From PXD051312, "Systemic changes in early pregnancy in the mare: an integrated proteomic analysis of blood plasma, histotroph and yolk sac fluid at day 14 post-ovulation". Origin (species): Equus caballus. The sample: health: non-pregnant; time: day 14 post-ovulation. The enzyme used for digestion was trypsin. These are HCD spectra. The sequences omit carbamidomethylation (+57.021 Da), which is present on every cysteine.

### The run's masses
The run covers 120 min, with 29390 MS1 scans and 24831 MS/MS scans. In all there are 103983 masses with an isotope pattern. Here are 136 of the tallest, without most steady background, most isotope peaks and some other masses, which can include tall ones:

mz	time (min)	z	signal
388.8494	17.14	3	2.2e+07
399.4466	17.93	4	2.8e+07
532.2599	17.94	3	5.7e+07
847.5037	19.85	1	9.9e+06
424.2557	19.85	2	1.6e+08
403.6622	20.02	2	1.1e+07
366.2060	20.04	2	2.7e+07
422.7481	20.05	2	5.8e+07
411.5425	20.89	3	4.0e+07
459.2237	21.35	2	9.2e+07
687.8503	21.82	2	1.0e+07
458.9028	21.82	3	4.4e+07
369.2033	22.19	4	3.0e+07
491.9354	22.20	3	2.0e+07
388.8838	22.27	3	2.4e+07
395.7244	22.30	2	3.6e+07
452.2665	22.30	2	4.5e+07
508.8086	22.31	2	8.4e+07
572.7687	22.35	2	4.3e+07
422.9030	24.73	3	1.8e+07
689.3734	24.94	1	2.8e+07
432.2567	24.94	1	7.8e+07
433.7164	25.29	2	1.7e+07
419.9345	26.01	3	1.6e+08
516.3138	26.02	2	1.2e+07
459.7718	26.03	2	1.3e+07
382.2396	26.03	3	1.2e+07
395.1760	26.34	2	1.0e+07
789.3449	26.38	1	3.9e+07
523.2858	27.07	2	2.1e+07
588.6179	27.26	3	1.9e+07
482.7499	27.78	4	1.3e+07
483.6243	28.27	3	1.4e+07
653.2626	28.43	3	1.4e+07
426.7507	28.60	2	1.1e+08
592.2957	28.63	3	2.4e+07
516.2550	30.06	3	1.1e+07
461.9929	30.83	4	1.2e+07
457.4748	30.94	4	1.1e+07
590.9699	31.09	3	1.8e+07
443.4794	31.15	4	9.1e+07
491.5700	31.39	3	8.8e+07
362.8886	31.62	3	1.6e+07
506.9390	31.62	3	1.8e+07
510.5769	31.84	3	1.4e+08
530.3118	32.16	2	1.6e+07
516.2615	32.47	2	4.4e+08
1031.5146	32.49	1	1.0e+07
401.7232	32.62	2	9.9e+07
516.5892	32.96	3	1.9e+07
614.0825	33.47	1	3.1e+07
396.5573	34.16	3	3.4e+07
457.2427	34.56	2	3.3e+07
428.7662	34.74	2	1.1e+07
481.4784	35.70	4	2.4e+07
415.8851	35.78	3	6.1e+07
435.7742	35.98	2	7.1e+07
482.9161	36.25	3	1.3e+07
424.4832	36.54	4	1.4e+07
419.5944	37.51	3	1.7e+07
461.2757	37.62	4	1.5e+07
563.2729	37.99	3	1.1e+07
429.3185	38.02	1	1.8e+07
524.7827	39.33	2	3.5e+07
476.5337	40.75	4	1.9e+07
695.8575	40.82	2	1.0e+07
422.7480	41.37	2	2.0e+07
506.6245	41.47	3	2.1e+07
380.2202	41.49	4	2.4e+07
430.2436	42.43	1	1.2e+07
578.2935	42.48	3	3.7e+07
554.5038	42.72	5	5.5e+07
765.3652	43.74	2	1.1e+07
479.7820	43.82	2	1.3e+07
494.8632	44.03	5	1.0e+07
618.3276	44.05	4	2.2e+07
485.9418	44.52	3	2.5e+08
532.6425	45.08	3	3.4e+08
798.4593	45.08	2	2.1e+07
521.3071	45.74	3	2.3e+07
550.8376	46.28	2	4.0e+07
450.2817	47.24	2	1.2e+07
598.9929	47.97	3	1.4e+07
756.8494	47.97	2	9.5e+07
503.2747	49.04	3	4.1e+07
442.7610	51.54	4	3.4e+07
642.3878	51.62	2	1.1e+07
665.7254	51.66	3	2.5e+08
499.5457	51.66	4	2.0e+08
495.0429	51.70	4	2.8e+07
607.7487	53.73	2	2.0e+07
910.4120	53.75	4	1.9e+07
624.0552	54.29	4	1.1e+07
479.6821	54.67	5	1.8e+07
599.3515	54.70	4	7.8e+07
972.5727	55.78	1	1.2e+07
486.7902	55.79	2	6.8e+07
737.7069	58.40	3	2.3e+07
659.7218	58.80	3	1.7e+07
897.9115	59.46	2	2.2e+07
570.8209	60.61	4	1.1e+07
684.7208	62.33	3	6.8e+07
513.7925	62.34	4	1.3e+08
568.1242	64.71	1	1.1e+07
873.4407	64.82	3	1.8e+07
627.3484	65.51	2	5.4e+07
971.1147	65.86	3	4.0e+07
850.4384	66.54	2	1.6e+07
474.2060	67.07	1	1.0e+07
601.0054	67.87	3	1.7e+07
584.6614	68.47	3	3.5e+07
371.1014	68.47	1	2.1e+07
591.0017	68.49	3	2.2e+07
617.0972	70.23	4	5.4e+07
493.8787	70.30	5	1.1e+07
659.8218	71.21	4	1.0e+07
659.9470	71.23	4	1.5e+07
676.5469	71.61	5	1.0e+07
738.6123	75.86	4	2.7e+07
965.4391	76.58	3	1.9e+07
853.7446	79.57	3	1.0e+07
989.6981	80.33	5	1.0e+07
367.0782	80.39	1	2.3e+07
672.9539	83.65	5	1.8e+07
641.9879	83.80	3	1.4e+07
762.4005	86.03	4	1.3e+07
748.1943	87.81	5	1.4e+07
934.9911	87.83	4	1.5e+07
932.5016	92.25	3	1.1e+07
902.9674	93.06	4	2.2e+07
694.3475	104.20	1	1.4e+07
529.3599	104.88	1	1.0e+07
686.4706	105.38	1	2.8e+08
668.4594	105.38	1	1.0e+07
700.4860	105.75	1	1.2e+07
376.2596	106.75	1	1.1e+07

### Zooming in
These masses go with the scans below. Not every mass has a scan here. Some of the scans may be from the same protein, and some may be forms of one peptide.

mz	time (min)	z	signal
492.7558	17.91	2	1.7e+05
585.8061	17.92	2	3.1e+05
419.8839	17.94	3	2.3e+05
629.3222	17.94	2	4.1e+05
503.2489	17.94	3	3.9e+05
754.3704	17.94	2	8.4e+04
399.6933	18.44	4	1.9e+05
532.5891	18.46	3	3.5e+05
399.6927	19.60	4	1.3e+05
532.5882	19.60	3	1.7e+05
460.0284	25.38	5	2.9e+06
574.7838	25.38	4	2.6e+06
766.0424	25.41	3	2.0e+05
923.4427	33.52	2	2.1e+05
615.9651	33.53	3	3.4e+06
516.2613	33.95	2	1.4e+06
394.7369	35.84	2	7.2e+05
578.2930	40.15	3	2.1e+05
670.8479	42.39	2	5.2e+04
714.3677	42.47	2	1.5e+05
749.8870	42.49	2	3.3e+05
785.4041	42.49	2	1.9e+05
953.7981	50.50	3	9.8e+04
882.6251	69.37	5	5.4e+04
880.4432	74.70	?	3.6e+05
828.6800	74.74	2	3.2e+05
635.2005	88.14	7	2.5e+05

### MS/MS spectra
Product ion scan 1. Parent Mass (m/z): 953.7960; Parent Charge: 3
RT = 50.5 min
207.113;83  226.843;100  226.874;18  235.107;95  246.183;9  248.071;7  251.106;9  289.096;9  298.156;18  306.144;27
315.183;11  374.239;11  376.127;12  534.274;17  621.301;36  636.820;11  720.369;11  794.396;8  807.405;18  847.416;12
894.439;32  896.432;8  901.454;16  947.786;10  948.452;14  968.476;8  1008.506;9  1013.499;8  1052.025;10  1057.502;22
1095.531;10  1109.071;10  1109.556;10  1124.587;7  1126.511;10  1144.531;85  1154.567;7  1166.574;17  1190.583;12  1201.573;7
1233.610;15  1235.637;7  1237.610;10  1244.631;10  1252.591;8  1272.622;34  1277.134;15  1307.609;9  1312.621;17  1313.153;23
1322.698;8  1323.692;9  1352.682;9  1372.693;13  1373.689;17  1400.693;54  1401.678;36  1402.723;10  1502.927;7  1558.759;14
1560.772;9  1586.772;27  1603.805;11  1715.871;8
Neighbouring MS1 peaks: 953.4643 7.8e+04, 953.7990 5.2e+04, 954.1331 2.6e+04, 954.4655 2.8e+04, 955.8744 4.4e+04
Assigned peaks: 246.183 [y2 +VK]; 374.239 [y3 +Q]; 534.274 [y4 +C]; 621.301 [y5 +S]; 720.369 [y6 +V]; 807.405 [y7 +S]; 894.439 [y8 +S]; 1057.502 [y9 +Y]; 1144.531 [y10 +S]; 1052.025 [y18++]; 1233.610 [y21++ +SYL]; 1277.134 [y22++ +S]; 1312.621 [y23++ +A]; 235.107 [b2 +YA]; 306.144 [b3 +A]; 1013.499 [b9]; 1201.573 [b11 +TS]; 1272.622 [b12 +A]; 636.820 [b12++]; 1400.693 [b13 +Q]; 1586.772 [b14 +W]; 901.454 [b16++ +KS]; 1126.511 [y10-H2O]; 1154.567 [b21-NH3++]; 207.113 [a2]; 1244.631 [a12]; 1372.693 [a13]; 1558.759 [a14]; 947.786 [precursor-NH3+++]; 248.071 [int. SC]; 251.106 [int. SY]; 289.096 [int. CQ]; 315.183 [int. WK]; 376.127 [int. SCQ]; 1373.689 [a13 isotope]
Peptide call: YAASSYLTRTSAQWKSYSSVSCQVK via the M+1 peak (prob. 0.99)
Protein: Immmunoglobulin lambda light chain variable region (IGL, A0A0A1E6K4)

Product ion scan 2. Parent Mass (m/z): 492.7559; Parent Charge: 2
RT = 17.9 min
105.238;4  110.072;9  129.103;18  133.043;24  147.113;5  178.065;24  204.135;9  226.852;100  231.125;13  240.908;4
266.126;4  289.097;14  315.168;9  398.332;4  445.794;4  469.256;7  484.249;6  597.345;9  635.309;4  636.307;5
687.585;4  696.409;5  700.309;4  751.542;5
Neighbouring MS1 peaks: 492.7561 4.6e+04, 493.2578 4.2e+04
Assigned peaks: 147.113 [y1 +K]; 204.135 [y2 +G]; 469.256 [y4 +HQ]; 597.345 [y5 +K]; 696.409 [y6 +V]; 289.097 [b2 +CQ]; 129.103 [y1-H2O]; 315.168 [y3-NH3]; 635.309 [b5-H2O]; 133.043 [a1]; 484.249 [precursor-NH3++]; 110.072 [immonium H]
Peptide call: CQVKHQGK (prob. 0.99)
Protein: Immmunoglobulin lambda light chain variable region (IGL, A0A0A1E6K4)

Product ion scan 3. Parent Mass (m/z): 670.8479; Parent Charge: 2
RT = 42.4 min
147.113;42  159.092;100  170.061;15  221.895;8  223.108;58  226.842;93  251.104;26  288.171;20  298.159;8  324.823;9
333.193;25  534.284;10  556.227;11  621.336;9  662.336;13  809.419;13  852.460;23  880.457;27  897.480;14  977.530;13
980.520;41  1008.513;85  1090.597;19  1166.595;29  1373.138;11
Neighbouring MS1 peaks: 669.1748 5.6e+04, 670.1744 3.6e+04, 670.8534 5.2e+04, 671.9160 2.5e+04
Assigned peaks: 147.113 [y1 +K]; 333.193 [y2 +W]; 977.530 [y8]; 1090.597 [y9 +L]; 251.104 [b2 +SY]; 621.336 [b5 +LTR]; 809.419 [b7 +TS]; 880.457 [b8 +A]; 1008.513 [b9 +Q]; 223.108 [a2]; 852.460 [a8]; 980.520 [a9]; 662.336 [precursor-NH3++]; 159.092 [immonium W]
Peptide call: SYLTRTSAQWK (prob. 0.99)
Protein: Immmunoglobulin lambda light chain variable region (IGL, A0A0A1E6K4)

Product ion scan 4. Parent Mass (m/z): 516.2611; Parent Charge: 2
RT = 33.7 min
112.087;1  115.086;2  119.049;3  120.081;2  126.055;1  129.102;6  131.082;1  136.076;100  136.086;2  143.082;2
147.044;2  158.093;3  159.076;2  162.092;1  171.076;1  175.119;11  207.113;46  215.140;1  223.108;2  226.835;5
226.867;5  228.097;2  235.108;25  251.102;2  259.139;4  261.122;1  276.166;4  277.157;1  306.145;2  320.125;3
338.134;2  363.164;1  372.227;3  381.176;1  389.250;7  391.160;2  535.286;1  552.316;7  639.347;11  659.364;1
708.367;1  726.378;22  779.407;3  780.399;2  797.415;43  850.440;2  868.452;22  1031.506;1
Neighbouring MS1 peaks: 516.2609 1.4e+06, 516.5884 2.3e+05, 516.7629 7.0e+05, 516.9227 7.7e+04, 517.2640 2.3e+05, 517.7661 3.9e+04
Assigned peaks: 175.119 [y1 +R]; 276.166 [y2 +T]; 389.250 [y3 +L]; 552.316 [y4 +Y]; 639.347 [y5 +S]; 726.378 [y6 +S]; 797.415 [y7 +A]; 868.452 [y8 +A]; 235.108 [b2 +YA]; 306.145 [b3 +A]; 158.093 [y1-NH3]; 259.139 [y2-NH3]; 372.227 [y3-NH3]; 535.286 [y4-NH3]; 708.367 [y6-H2O]; 779.407 [y7-H2O]; 850.440 [y8-H2O]; 207.113 [a2]; 115.086 [int. AA-CO]; 131.082 [int. AS-CO]; 143.082 [int. AA]; 159.076 [int. AS]; 215.140 [int. LT]; 223.108 [int. SY-CO]; 251.102 [int. SY]; 277.157 [int. YL]; 320.125 [int. SSY-H2O]; 338.134 [int. SSY]; 112.087 [immonium R-NH3]; 136.076 [immonium Y]
Peptide call: YAASSYLTR (prob. 0.99)
Protein: Immmunoglobulin lambda light chain variable region (IGL, A0A0A1E6K4)

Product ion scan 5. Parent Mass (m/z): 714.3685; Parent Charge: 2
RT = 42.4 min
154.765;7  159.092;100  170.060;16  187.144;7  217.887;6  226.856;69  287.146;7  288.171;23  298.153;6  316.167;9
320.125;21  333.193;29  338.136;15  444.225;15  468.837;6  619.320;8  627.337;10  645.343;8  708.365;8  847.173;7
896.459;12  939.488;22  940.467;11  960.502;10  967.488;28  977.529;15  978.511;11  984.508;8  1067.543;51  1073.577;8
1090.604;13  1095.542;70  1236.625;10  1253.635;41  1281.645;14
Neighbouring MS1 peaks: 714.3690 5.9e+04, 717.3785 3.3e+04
Relative to scan 3, this peptide measures about 87.04 Da heavier. Recurring here: scan 3's y2, y8 and y9. Shifted by that mass: scan 3's b2 to 338.136 (b3 here), b5 to 708.365 (b6 here), b7 to 896.459 (b8 here), b8 to 967.488 (b9 here), b9 to 1095.542 (b10 here).
Assigned peaks: 333.193 [y2 +WK]; 619.320 [y5 +SAQ]; 977.529 [y8 +TRT]; 1090.604 [y9 +L]; 627.337 [y10++ +Y]; 338.136 [b3 +SSY]; 708.365 [b6 +LTR]; 896.459 [b8 +TS]; 967.488 [b9 +A]; 1095.542 [b10 +Q]; 1281.645 [b11 +W]; 316.167 [y2-NH3]; 444.225 [y3-NH3]; 960.502 [y8-NH3]; 1073.577 [y9-NH3]; 1236.625 [y10-NH3]; 320.125 [b3-H2O]; 939.488 [a9]; 1253.635 [a11]; 159.092 [immonium W]
Peptide call: SSYLTRTSAQWK (prob. 0.99)
Protein: Immmunoglobulin lambda light chain variable region (IGL, A0A0A1E6K4)

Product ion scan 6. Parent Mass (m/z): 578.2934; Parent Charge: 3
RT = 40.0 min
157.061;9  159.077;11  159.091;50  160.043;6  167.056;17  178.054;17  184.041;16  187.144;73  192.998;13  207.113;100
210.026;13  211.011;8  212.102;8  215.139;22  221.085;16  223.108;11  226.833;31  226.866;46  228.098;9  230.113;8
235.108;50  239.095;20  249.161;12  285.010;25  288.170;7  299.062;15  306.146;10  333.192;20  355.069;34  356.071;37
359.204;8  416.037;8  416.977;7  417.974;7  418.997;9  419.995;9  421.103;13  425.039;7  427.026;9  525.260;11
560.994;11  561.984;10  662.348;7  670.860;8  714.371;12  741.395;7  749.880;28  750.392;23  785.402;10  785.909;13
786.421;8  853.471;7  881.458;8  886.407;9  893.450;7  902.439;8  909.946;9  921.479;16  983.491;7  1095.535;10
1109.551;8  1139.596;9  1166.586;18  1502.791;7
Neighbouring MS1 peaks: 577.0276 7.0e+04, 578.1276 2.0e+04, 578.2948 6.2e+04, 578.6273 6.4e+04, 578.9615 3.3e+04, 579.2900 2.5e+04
Assigned peaks: 333.192 [y2 +WK]; 670.860 [y11++]; 714.371 [y12++ +S]; 749.880 [y13++ +A]; 785.402 [y14++ +A]; 235.108 [b2 +YA]; 306.146 [b3 +A]; 662.348 [y11-NH3++]; 207.113 [a2]; 212.102 [int. AAS-H2O]; 230.113 [int. AAS]; 359.204 [int. TRT]; 159.091 [immonium W]; 785.909 [y14++ isotope]
Peptide call: YAASSYLTRTSAQWK (prob. 0.90)
Protein: Immmunoglobulin lambda light chain variable region (IGL, A0A0A1E6K4)

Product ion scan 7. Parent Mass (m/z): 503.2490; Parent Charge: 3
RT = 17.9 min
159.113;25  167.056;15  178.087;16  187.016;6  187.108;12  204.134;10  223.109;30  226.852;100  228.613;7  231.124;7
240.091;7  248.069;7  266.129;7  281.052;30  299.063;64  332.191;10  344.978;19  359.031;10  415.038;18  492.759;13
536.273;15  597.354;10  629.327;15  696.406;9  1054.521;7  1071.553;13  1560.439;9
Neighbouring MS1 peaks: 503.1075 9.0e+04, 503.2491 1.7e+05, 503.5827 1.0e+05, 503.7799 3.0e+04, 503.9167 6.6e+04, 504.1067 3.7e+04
Against scan 2, the neutral mass is about 523.23 Da heavier. The two peak together, so the shorter may have broken off the longer in the ion source. Recurring here: scan 2's y2, y5 and y6.
Assigned peaks: 204.134 [y2 +GK]; 332.191 [y3 +Q]; 597.354 [y5 +KH]; 696.406 [y6 +V]; 492.759 [y8++ +CQ]; 1071.553 [y9 +S]; 536.273 [y9++]; 629.327 [y11++ +SV]; 187.108 [y2-NH3]; 1054.521 [y9-NH3]; 223.109 [a2]
Peptide call: YSSVSCQVKHQGK (prob. 0.99)
Protein: Immmunoglobulin lambda light chain variable region (IGL, A0A0A1E6K4)

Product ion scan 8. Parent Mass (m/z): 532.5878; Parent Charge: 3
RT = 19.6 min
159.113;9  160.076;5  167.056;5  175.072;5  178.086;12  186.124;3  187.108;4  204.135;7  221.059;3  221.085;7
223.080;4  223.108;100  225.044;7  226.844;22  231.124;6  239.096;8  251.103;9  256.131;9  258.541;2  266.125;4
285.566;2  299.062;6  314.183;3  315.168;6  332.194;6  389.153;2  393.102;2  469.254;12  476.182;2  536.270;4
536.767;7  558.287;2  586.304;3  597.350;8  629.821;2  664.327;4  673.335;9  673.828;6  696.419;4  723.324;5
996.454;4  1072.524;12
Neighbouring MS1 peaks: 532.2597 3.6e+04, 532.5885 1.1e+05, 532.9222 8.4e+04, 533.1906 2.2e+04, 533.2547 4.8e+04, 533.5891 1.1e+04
Against scan 7, the neutral mass is about 88.02 Da heavier. The peaks in common include scan 7's y2, y3, y5 and y6. Shifted by that mass, divided by the ion's charge: that scan's y8++ to 536.767 (y9++ here), y11++ to 673.335 (y12++ here).
Assigned peaks: 204.135 [y2 +GK]; 332.194 [y3 +Q]; 469.254 [y4 +H]; 597.350 [y5 +K]; 696.419 [y6 +V]; 1072.524 [y9 +SCQ[+0.9840]]; 536.767 [y9++]; 586.304 [y10++ +V]; 629.821 [y11++ +S]; 673.335 [y12++ +S]; 251.103 [b2 +SY]; 186.124 [y2-H2O]; 187.108 [y2-NH3]; 314.183 [y3-H2O]; 315.168 [y3-NH3]; 664.327 [y12-H2O++]; 223.108 [a2]; 175.072 [int. SS]; 266.125 [int. HQ]; 389.153 [int. CQ[+0.9840]V]; 476.182 [int. VSCQ[+0.9840]]
Peptide call: SYSSVSCQ[+0.9840]VKHQGK (prob. 0.95)
Protein: Immmunoglobulin lambda light chain variable region (IGL, A0A0A1E6K4)

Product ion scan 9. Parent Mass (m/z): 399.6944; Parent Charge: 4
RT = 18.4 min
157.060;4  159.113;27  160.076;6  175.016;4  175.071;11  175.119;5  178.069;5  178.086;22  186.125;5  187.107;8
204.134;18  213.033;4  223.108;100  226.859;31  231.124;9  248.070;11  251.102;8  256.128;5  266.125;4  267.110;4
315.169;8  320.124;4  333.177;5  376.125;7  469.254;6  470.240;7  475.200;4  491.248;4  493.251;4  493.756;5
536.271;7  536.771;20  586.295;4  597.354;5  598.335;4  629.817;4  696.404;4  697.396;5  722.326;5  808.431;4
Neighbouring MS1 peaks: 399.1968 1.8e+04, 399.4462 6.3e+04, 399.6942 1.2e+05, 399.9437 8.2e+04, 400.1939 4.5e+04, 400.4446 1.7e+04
The same neutral mass as scan 8, in a different charge state. A modification may sit on another residue here, which would move the fragments between the two sites. The peaks in common include that scan's b2, y2, y9++, y10++ and y11++.
Assigned peaks: 204.134 [y2 +GK]; 333.177 [y3 +Q[+0.9840]]; 470.240 [y4 +H]; 598.335 [y5 +K]; 697.396 [y6 +V]; 493.251 [y8++ +CQ]; 536.771 [y9++ +S]; 586.295 [y10++ +V]; 629.817 [y11++ +S]; 251.102 [b2 +SY]; 186.125 [y2-H2O]; 187.107 [y2-NH3]; 315.169 [y3-H2O]; 808.431 [y7-NH3]; 320.124 [b3-H2O]; 223.108 [a2]; 157.060 [int. SS-H2O]; 175.071 [int. SS]; 248.070 [int. SC]; 267.110 [int. HQ[+0.9840]]; 475.200 [int. VSCQ]
Peptide call: SYSSVSCQVKHQ[+0.9840]GK (prob. 0.98)
Protein: Immmunoglobulin lambda light chain variable region (IGL, A0A0A1E6K4)

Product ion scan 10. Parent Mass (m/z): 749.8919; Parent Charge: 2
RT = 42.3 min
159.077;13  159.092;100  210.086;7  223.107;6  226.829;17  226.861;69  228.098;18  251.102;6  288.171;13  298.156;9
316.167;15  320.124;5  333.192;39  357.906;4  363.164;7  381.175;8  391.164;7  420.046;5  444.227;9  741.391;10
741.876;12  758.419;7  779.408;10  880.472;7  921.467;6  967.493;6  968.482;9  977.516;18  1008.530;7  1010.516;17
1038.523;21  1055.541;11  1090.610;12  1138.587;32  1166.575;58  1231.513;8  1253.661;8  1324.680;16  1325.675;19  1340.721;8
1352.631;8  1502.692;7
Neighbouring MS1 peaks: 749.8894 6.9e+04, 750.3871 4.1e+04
Against scan 5, this peptide measures about 71.05 Da heavier. The two peak together, so the shorter may have broken off the longer in the ion source. The peaks in common include that scan's y2, y8 and y9. Moved by the same mass: scan 5's b6 to 779.408 (b7 here), b8 to 967.493 (b9 here), b9 to 1038.523 (b10 here), b10 to 1166.575 (b11 here).
Assigned peaks: 333.192 [y2 +WK]; 977.516 [y8]; 1090.610 [y9 +L]; 1253.661 [y10 +Y]; 1340.721 [y11 +S]; 159.077 [b2 +AS]; 779.408 [b7]; 967.493 [b9 +TS]; 1038.523 [b10 +A]; 1166.575 [b11 +Q]; 316.167 [y2-NH3]; 444.227 [y3-NH3]; 228.098 [b3-H2O]; 391.164 [b4-H2O]; 1138.587 [a11]; 223.107 [int. SY-CO]; 251.102 [int. SY]; 159.092 [immonium W]
Peptide call: ASSYLTRTSAQWK (prob. 0.90)
Protein: Immmunoglobulin lambda light chain variable region (IGL, A0A0A1E6K4)

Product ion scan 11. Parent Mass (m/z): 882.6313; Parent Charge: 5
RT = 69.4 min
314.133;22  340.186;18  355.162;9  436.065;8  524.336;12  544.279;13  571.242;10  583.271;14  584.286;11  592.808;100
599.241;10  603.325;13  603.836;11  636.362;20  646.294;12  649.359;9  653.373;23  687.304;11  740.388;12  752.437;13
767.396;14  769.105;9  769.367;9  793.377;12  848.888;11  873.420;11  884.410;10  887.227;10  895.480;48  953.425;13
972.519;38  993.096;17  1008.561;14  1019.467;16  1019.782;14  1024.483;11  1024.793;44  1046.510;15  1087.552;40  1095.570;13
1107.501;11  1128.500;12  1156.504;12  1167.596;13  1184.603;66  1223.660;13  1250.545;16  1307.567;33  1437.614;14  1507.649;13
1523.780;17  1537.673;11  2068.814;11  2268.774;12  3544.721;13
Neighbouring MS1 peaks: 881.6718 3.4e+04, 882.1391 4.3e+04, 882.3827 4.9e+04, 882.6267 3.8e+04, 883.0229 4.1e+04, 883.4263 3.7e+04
Assigned peaks: 646.294 [y6]; 793.377 [y7 +F]; 1250.545 [y11]; 1307.567 [y12 +G]; 1507.649 [y14 +AE]; 1156.504 [y20++]; 1437.614 [y25++]; 1024.793 [y27+++ +PT]; 895.480 [b9]; 1008.561 [b10 +L]; 1223.660 [b12 +QS]; 603.325 [b12-H2O++]; 314.133 [int. PTD]; 340.186 [int. PEL]; 355.162 [int. AEGP]; 583.271 [int. PELGGE]
Peptide call: LKPELGGEALQSLPTDFSNVVEKCCKAEGPEACFSEEGPK via the M+1 peak (prob. 0.85) / another sequence or form (prob. 0.15)
Protein: Afamin (AFM, F7B3I5)

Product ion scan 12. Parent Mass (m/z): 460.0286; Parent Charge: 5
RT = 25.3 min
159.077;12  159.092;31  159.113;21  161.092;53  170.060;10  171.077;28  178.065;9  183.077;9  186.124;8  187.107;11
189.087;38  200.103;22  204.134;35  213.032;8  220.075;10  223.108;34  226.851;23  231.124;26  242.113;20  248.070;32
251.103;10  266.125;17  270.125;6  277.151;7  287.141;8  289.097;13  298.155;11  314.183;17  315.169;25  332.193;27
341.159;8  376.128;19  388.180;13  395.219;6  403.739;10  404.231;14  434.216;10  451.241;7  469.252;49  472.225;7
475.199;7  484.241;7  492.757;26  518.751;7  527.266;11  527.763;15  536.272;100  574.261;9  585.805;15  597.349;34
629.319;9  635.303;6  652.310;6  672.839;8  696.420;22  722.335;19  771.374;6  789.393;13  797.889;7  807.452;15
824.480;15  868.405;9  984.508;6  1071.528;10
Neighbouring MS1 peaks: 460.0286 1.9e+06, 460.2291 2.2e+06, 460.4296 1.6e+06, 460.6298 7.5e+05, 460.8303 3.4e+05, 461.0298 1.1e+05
Compared with scan 7, this peptide measures about 788.38 Da heavier. Shared peaks include scan 7's y2, y3, y5, y6, y8++, y9++ and y11++.
Assigned peaks: 204.134 [y2 +GK]; 332.193 [y3 +Q]; 469.252 [y4 +H]; 597.349 [y5 +K]; 696.420 [y6 +V]; 824.480 [y7 +Q]; 984.508 [y8 +C]; 492.757 [y8++]; 1071.528 [y9 +S]; 536.272 [y9++]; 585.805 [y10++ +V]; 629.319 [y11++ +S]; 672.839 [y12++ +S]; 797.889 [y14++ +SY]; 189.087 [b2 +TS]; 388.180 [b4 +AQ]; 574.261 [b5 +W]; 789.393 [b7 +KS]; 186.124 [y2-H2O]; 187.107 [y2-NH3]; 314.183 [y3-H2O]; 315.169 [y3-NH3]; 451.241 [y4-H2O]; 807.452 [y7-NH3]; 404.231 [y7-NH3++]; 484.241 [y8-NH3++]; 527.266 [y9-H2O++]; 527.763 [y9-NH3++]; 171.077 [b2-H2O]; 242.113 [b3-H2O]; 771.374 [b7-H2O]; 161.092 [a2]; 159.077 [int. SA]; 200.103 [int. AQ]; 220.075 [int. SC-CO]; 223.108 [int. SY-CO]; 248.070 [int. SC]; 251.103 [int. SY]; 266.125 [int. HQ]; 289.097 [int. CQ]; 376.128 [int. SCQ]; 475.199 [int. VSCQ]; 159.092 [immonium W]
Peptide call: TSAQWKSYSSVSCQVKHQGK (prob. 0.99)
Protein: Immmunoglobulin lambda light chain variable region (IGL, A0A0A1E6K4)

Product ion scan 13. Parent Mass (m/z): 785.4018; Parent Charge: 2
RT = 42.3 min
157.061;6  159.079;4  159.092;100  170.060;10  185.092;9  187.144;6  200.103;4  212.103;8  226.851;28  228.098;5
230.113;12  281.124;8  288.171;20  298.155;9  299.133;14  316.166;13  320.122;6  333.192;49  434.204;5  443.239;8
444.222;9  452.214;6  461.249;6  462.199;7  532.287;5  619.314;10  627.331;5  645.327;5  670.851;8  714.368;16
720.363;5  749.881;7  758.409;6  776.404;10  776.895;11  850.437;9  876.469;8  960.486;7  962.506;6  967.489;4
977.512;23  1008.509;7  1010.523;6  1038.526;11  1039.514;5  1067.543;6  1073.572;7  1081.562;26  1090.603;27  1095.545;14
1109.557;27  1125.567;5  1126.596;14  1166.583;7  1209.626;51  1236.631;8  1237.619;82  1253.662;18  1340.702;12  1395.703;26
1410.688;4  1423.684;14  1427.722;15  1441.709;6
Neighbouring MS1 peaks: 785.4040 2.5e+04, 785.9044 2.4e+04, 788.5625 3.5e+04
Relative to scan 10, the neutral mass is about 71.02 Da heavier. The two peak together, so the shorter may have broken off the longer in the ion source. Shared peaks include scan 10's y2, y8, y9, y10 and y11. Moved by the same mass: scan 10's b7 to 850.437 (b8 here), b9 to 1038.526 (b10 here), b10 to 1109.557 (b11 here), b11 to 1237.619 (b12 here).
Assigned peaks: 333.192 [y2 +WK]; 461.249 [y3 +Q]; 532.287 [y4 +A]; 619.314 [y5 +S]; 720.363 [y6 +T]; 876.469 [y7 +R]; 977.512 [y8 +T]; 1090.603 [y9 +L]; 1253.662 [y10 +Y]; 627.331 [y10++]; 1340.702 [y11 +S]; 670.851 [y11++]; 1427.722 [y12 +S]; 714.368 [y12++]; 749.881 [y13++ +A]; 230.113 [b3 +AAS]; 850.437 [b8]; 1038.526 [b10 +TS]; 1109.557 [b11 +A]; 1237.619 [b12 +Q]; 1423.684 [b13 +W]; 316.166 [y2-NH3]; 443.239 [y3-H2O]; 444.222 [y3-NH3]; 960.486 [y8-NH3]; 1073.572 [y9-NH3]; 1236.631 [y10-NH3]; 1410.688 [y12-NH3]; 212.103 [b3-H2O]; 299.133 [b4-H2O]; 462.199 [b5-H2O]; 1010.523 [a10]; 1081.562 [a11]; 1209.626 [a12]; 1395.703 [a13]; 776.404 [precursor-H2O++]; 776.895 [precursor-NH3++]; 200.103 [int. AQ]; 159.092 [immonium W]
Peptide call: AASSYLTRTSAQWK (prob. 0.99)
Protein: Immmunoglobulin lambda light chain variable region (IGL, A0A0A1E6K4)

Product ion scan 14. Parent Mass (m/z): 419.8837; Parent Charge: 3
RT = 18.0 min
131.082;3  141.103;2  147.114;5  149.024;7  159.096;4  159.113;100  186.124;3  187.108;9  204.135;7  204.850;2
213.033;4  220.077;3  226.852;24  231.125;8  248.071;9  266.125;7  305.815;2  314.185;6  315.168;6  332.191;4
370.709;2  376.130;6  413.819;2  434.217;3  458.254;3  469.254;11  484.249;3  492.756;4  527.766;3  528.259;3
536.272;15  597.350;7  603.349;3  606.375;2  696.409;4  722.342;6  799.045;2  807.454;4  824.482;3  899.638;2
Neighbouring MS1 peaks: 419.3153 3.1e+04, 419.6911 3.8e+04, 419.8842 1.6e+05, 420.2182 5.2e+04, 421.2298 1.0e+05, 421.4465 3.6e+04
Against scan 7, the neutral mass is about 250.10 Da lighter. The two peak together, so the shorter may have broken off the longer in the ion source. Recurring here: scan 7's y2, y3, y5, y6, y8++ and y9++.
Assigned peaks: 147.114 [y1 +K]; 204.135 [y2 +G]; 332.191 [y3 +Q]; 469.254 [y4 +H]; 597.350 [y5 +K]; 696.409 [y6 +V]; 824.482 [y7 +Q]; 492.756 [y8++ +C]; 536.272 [y9++ +S]; 187.108 [b2 +SV]; 527.766 [b9++]; 186.124 [y2-H2O]; 314.185 [y3-H2O]; 315.168 [y3-NH3]; 807.454 [y7-NH3]; 484.249 [y8-NH3++]; 159.113 [a2]; 220.077 [int. SC-CO]; 248.071 [int. SC]; 266.125 [int. HQ]; 376.130 [int. SCQ]
Peptide call: SVSCQVKHQGK (prob. 0.99)
Protein: Immmunoglobulin lambda light chain variable region (IGL, A0A0A1E6K4)

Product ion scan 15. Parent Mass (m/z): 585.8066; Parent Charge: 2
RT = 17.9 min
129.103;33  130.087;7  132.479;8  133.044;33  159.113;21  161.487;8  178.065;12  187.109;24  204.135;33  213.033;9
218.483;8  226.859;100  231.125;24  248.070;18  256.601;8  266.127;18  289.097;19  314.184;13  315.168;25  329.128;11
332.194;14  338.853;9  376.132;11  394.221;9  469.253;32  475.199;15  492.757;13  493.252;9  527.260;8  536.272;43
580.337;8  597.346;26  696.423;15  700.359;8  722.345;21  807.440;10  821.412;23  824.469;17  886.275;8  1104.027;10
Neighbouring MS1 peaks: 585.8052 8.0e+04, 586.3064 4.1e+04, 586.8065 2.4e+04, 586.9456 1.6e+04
Relative to scan 14, this peptide measures about 87.03 Da lighter. The two peak together, so the shorter may have broken off the longer in the ion source. Shared peaks include scan 14's y2, y3, y4, y5, y6, y7, y8++ and y9++.
Assigned peaks: 204.135 [y2 +GK]; 332.194 [y3 +Q]; 469.253 [y4 +H]; 597.346 [y5 +K]; 696.423 [y6 +V]; 824.469 [y7 +Q]; 492.757 [y8++ +C]; 536.272 [y9++ +S]; 187.109 [b2 +VS]; 475.199 [b4 +CQ]; 129.103 [y1-H2O]; 130.087 [y1-NH3]; 314.184 [y3-H2O]; 315.168 [y3-NH3]; 329.128 [b3-H2O]; 821.412 [b7-H2O]; 159.113 [a2]; 248.070 [int. SC]; 266.127 [int. HQ]; 289.097 [int. CQ]; 376.132 [int. SCQ]; 394.221 [int. KHQ]; 133.044 [immonium C(cam)]
Peptide call: VSCQVKHQGK (prob. 0.99)
Protein: Immmunoglobulin lambda light chain variable region (IGL, A0A0A1E6K4)

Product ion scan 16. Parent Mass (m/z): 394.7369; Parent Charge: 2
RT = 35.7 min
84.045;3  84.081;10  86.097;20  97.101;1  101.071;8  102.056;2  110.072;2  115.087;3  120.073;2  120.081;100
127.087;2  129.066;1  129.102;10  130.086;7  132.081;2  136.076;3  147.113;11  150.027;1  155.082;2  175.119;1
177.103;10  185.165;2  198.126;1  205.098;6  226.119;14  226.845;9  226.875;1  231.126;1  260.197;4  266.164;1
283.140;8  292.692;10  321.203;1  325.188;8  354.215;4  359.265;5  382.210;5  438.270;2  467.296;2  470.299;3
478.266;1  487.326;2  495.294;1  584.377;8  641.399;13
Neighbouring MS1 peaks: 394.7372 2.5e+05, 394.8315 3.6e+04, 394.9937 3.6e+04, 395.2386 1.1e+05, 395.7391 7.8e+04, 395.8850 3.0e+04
Assigned peaks: 147.113 [y1 +K]; 260.197 [y2 +L]; 359.265 [y3 +V]; 487.326 [y4 +Q]; 584.377 [y5 +P]; 292.692 [y5++]; 641.399 [y6 +G]; 321.203 [y6++]; 205.098 [b2 +FG]; 129.102 [y1-H2O]; 130.086 [y1-NH3]; 470.299 [y4-NH3]; 177.103 [a2]; 127.087 [int. GP-CO]; 155.082 [int. GP]; 198.126 [int. PQ-CO]; 226.119 [int. PQ]; 283.140 [int. GPQ]; 325.188 [int. PQV]; 382.210 [int. GPQV]; 438.270 [int. PQVL]; 84.045 [immonium Q-NH3]; 84.081 [immonium K-NH3]; 86.097 [immonium L/I]; 101.071 [immonium Q]; 120.081 [immonium F]
Peptide call: FGPQVLK (prob. 0.99)
Protein: Afamin (AFM, F7B3I5)

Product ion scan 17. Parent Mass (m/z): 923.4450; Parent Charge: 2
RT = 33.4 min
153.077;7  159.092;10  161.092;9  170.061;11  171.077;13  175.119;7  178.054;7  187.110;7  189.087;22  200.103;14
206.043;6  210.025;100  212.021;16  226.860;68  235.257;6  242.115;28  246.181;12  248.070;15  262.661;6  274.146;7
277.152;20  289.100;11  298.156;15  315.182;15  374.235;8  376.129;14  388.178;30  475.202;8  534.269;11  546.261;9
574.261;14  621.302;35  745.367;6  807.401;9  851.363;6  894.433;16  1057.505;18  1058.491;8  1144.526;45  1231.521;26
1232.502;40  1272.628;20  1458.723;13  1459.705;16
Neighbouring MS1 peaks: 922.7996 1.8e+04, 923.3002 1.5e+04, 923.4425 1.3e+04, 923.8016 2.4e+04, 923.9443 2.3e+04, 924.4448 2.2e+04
Relative to scan 12, this peptide measures about 450.23 Da lighter. Recurring here: scan 12's b2, b4 and b5. Shifted by that mass: scan 12's y6 to 246.181 (y2 here), y8 to 534.269 (y4 here), y9 to 621.302 (y5 here).
Assigned peaks: 246.181 [y2 +VK]; 374.235 [y3 +Q]; 534.269 [y4 +C]; 621.302 [y5 +S]; 807.401 [y7 +SV]; 894.433 [y8 +S]; 1057.505 [y9 +Y]; 1144.526 [y10 +S]; 1272.628 [y11 +K]; 189.087 [b2 +TS]; 388.178 [b4 +AQ]; 574.261 [b5 +W]; 171.077 [b2-H2O]; 242.115 [b3-H2O]; 161.092 [a2]; 200.103 [int. AQ]; 248.070 [int. SC]; 315.182 [int. WK]; 376.129 [int. SCQ]; 159.092 [immonium W]
Peptide call: TSAQWKSYSSVSCQVK (prob. 0.99)
Protein: Immmunoglobulin lambda light chain variable region (IGL, A0A0A1E6K4)

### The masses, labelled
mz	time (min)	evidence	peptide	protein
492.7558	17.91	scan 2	CQVKHQGK	IGL
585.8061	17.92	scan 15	VSCQVKHQGK	IGL
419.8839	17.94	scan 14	SVSCQVKHQGK	IGL
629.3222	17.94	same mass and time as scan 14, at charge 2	SVSCQVKHQGK	IGL
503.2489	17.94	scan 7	YSSVSCQVKHQGK	IGL
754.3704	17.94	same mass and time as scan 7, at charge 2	YSSVSCQVKHQGK	IGL
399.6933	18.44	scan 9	SYSSVSCQVKHQ[+0.9840]GK	IGL
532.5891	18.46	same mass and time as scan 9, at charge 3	SYSSVSCQVKHQ[+0.9840]GK	IGL
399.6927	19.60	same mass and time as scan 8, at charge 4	SYSSVSCQ[+0.9840]VKHQGK	IGL
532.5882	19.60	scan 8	SYSSVSCQ[+0.9840]VKHQGK	IGL
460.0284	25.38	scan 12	TSAQWKSYSSVSCQVKHQGK	IGL
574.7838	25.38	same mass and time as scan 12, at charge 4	TSAQWKSYSSVSCQVKHQGK	IGL
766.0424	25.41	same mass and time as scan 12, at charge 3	TSAQWKSYSSVSCQVKHQGK	IGL
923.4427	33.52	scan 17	TSAQWKSYSSVSCQVK	IGL
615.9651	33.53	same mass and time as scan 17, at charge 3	TSAQWKSYSSVSCQVK	IGL
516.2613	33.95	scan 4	YAASSYLTR	IGL
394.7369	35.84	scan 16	FGPQVLK	AFM
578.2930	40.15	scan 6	YAASSYLTRTSAQWK	IGL
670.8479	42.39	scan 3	SYLTRTSAQWK	IGL
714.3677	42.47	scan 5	SSYLTRTSAQWK	IGL
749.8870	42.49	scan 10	ASSYLTRTSAQWK	IGL
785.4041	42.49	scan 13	AASSYLTRTSAQWK	IGL
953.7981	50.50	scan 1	YAASSYLTRTSAQWKSYSSVSCQVK via the M+1 peak	IGL
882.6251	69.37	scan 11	LKPELGGEALQSLPTDFSNVVEKCCKAEGPEACFSEEGPK via the M+1 peak	AFM
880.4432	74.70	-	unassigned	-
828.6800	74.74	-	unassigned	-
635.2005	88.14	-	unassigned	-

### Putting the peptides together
- Scans 1, 2, 3, 4, 5, 6, 7, 8, 9, 10, 12, 13, 14, 15 and 17: 14 peptides of Immmunoglobulin lambda light chain variable region (IGL, A0A0A1E6K4). These scans cover residues 196-224 of its 225 residues.
- Scans 11 and 16: 2 peptides of Afamin (AFM, F7B3I5). These scans cover residues 230-236 and 557-596 of its 604 residues.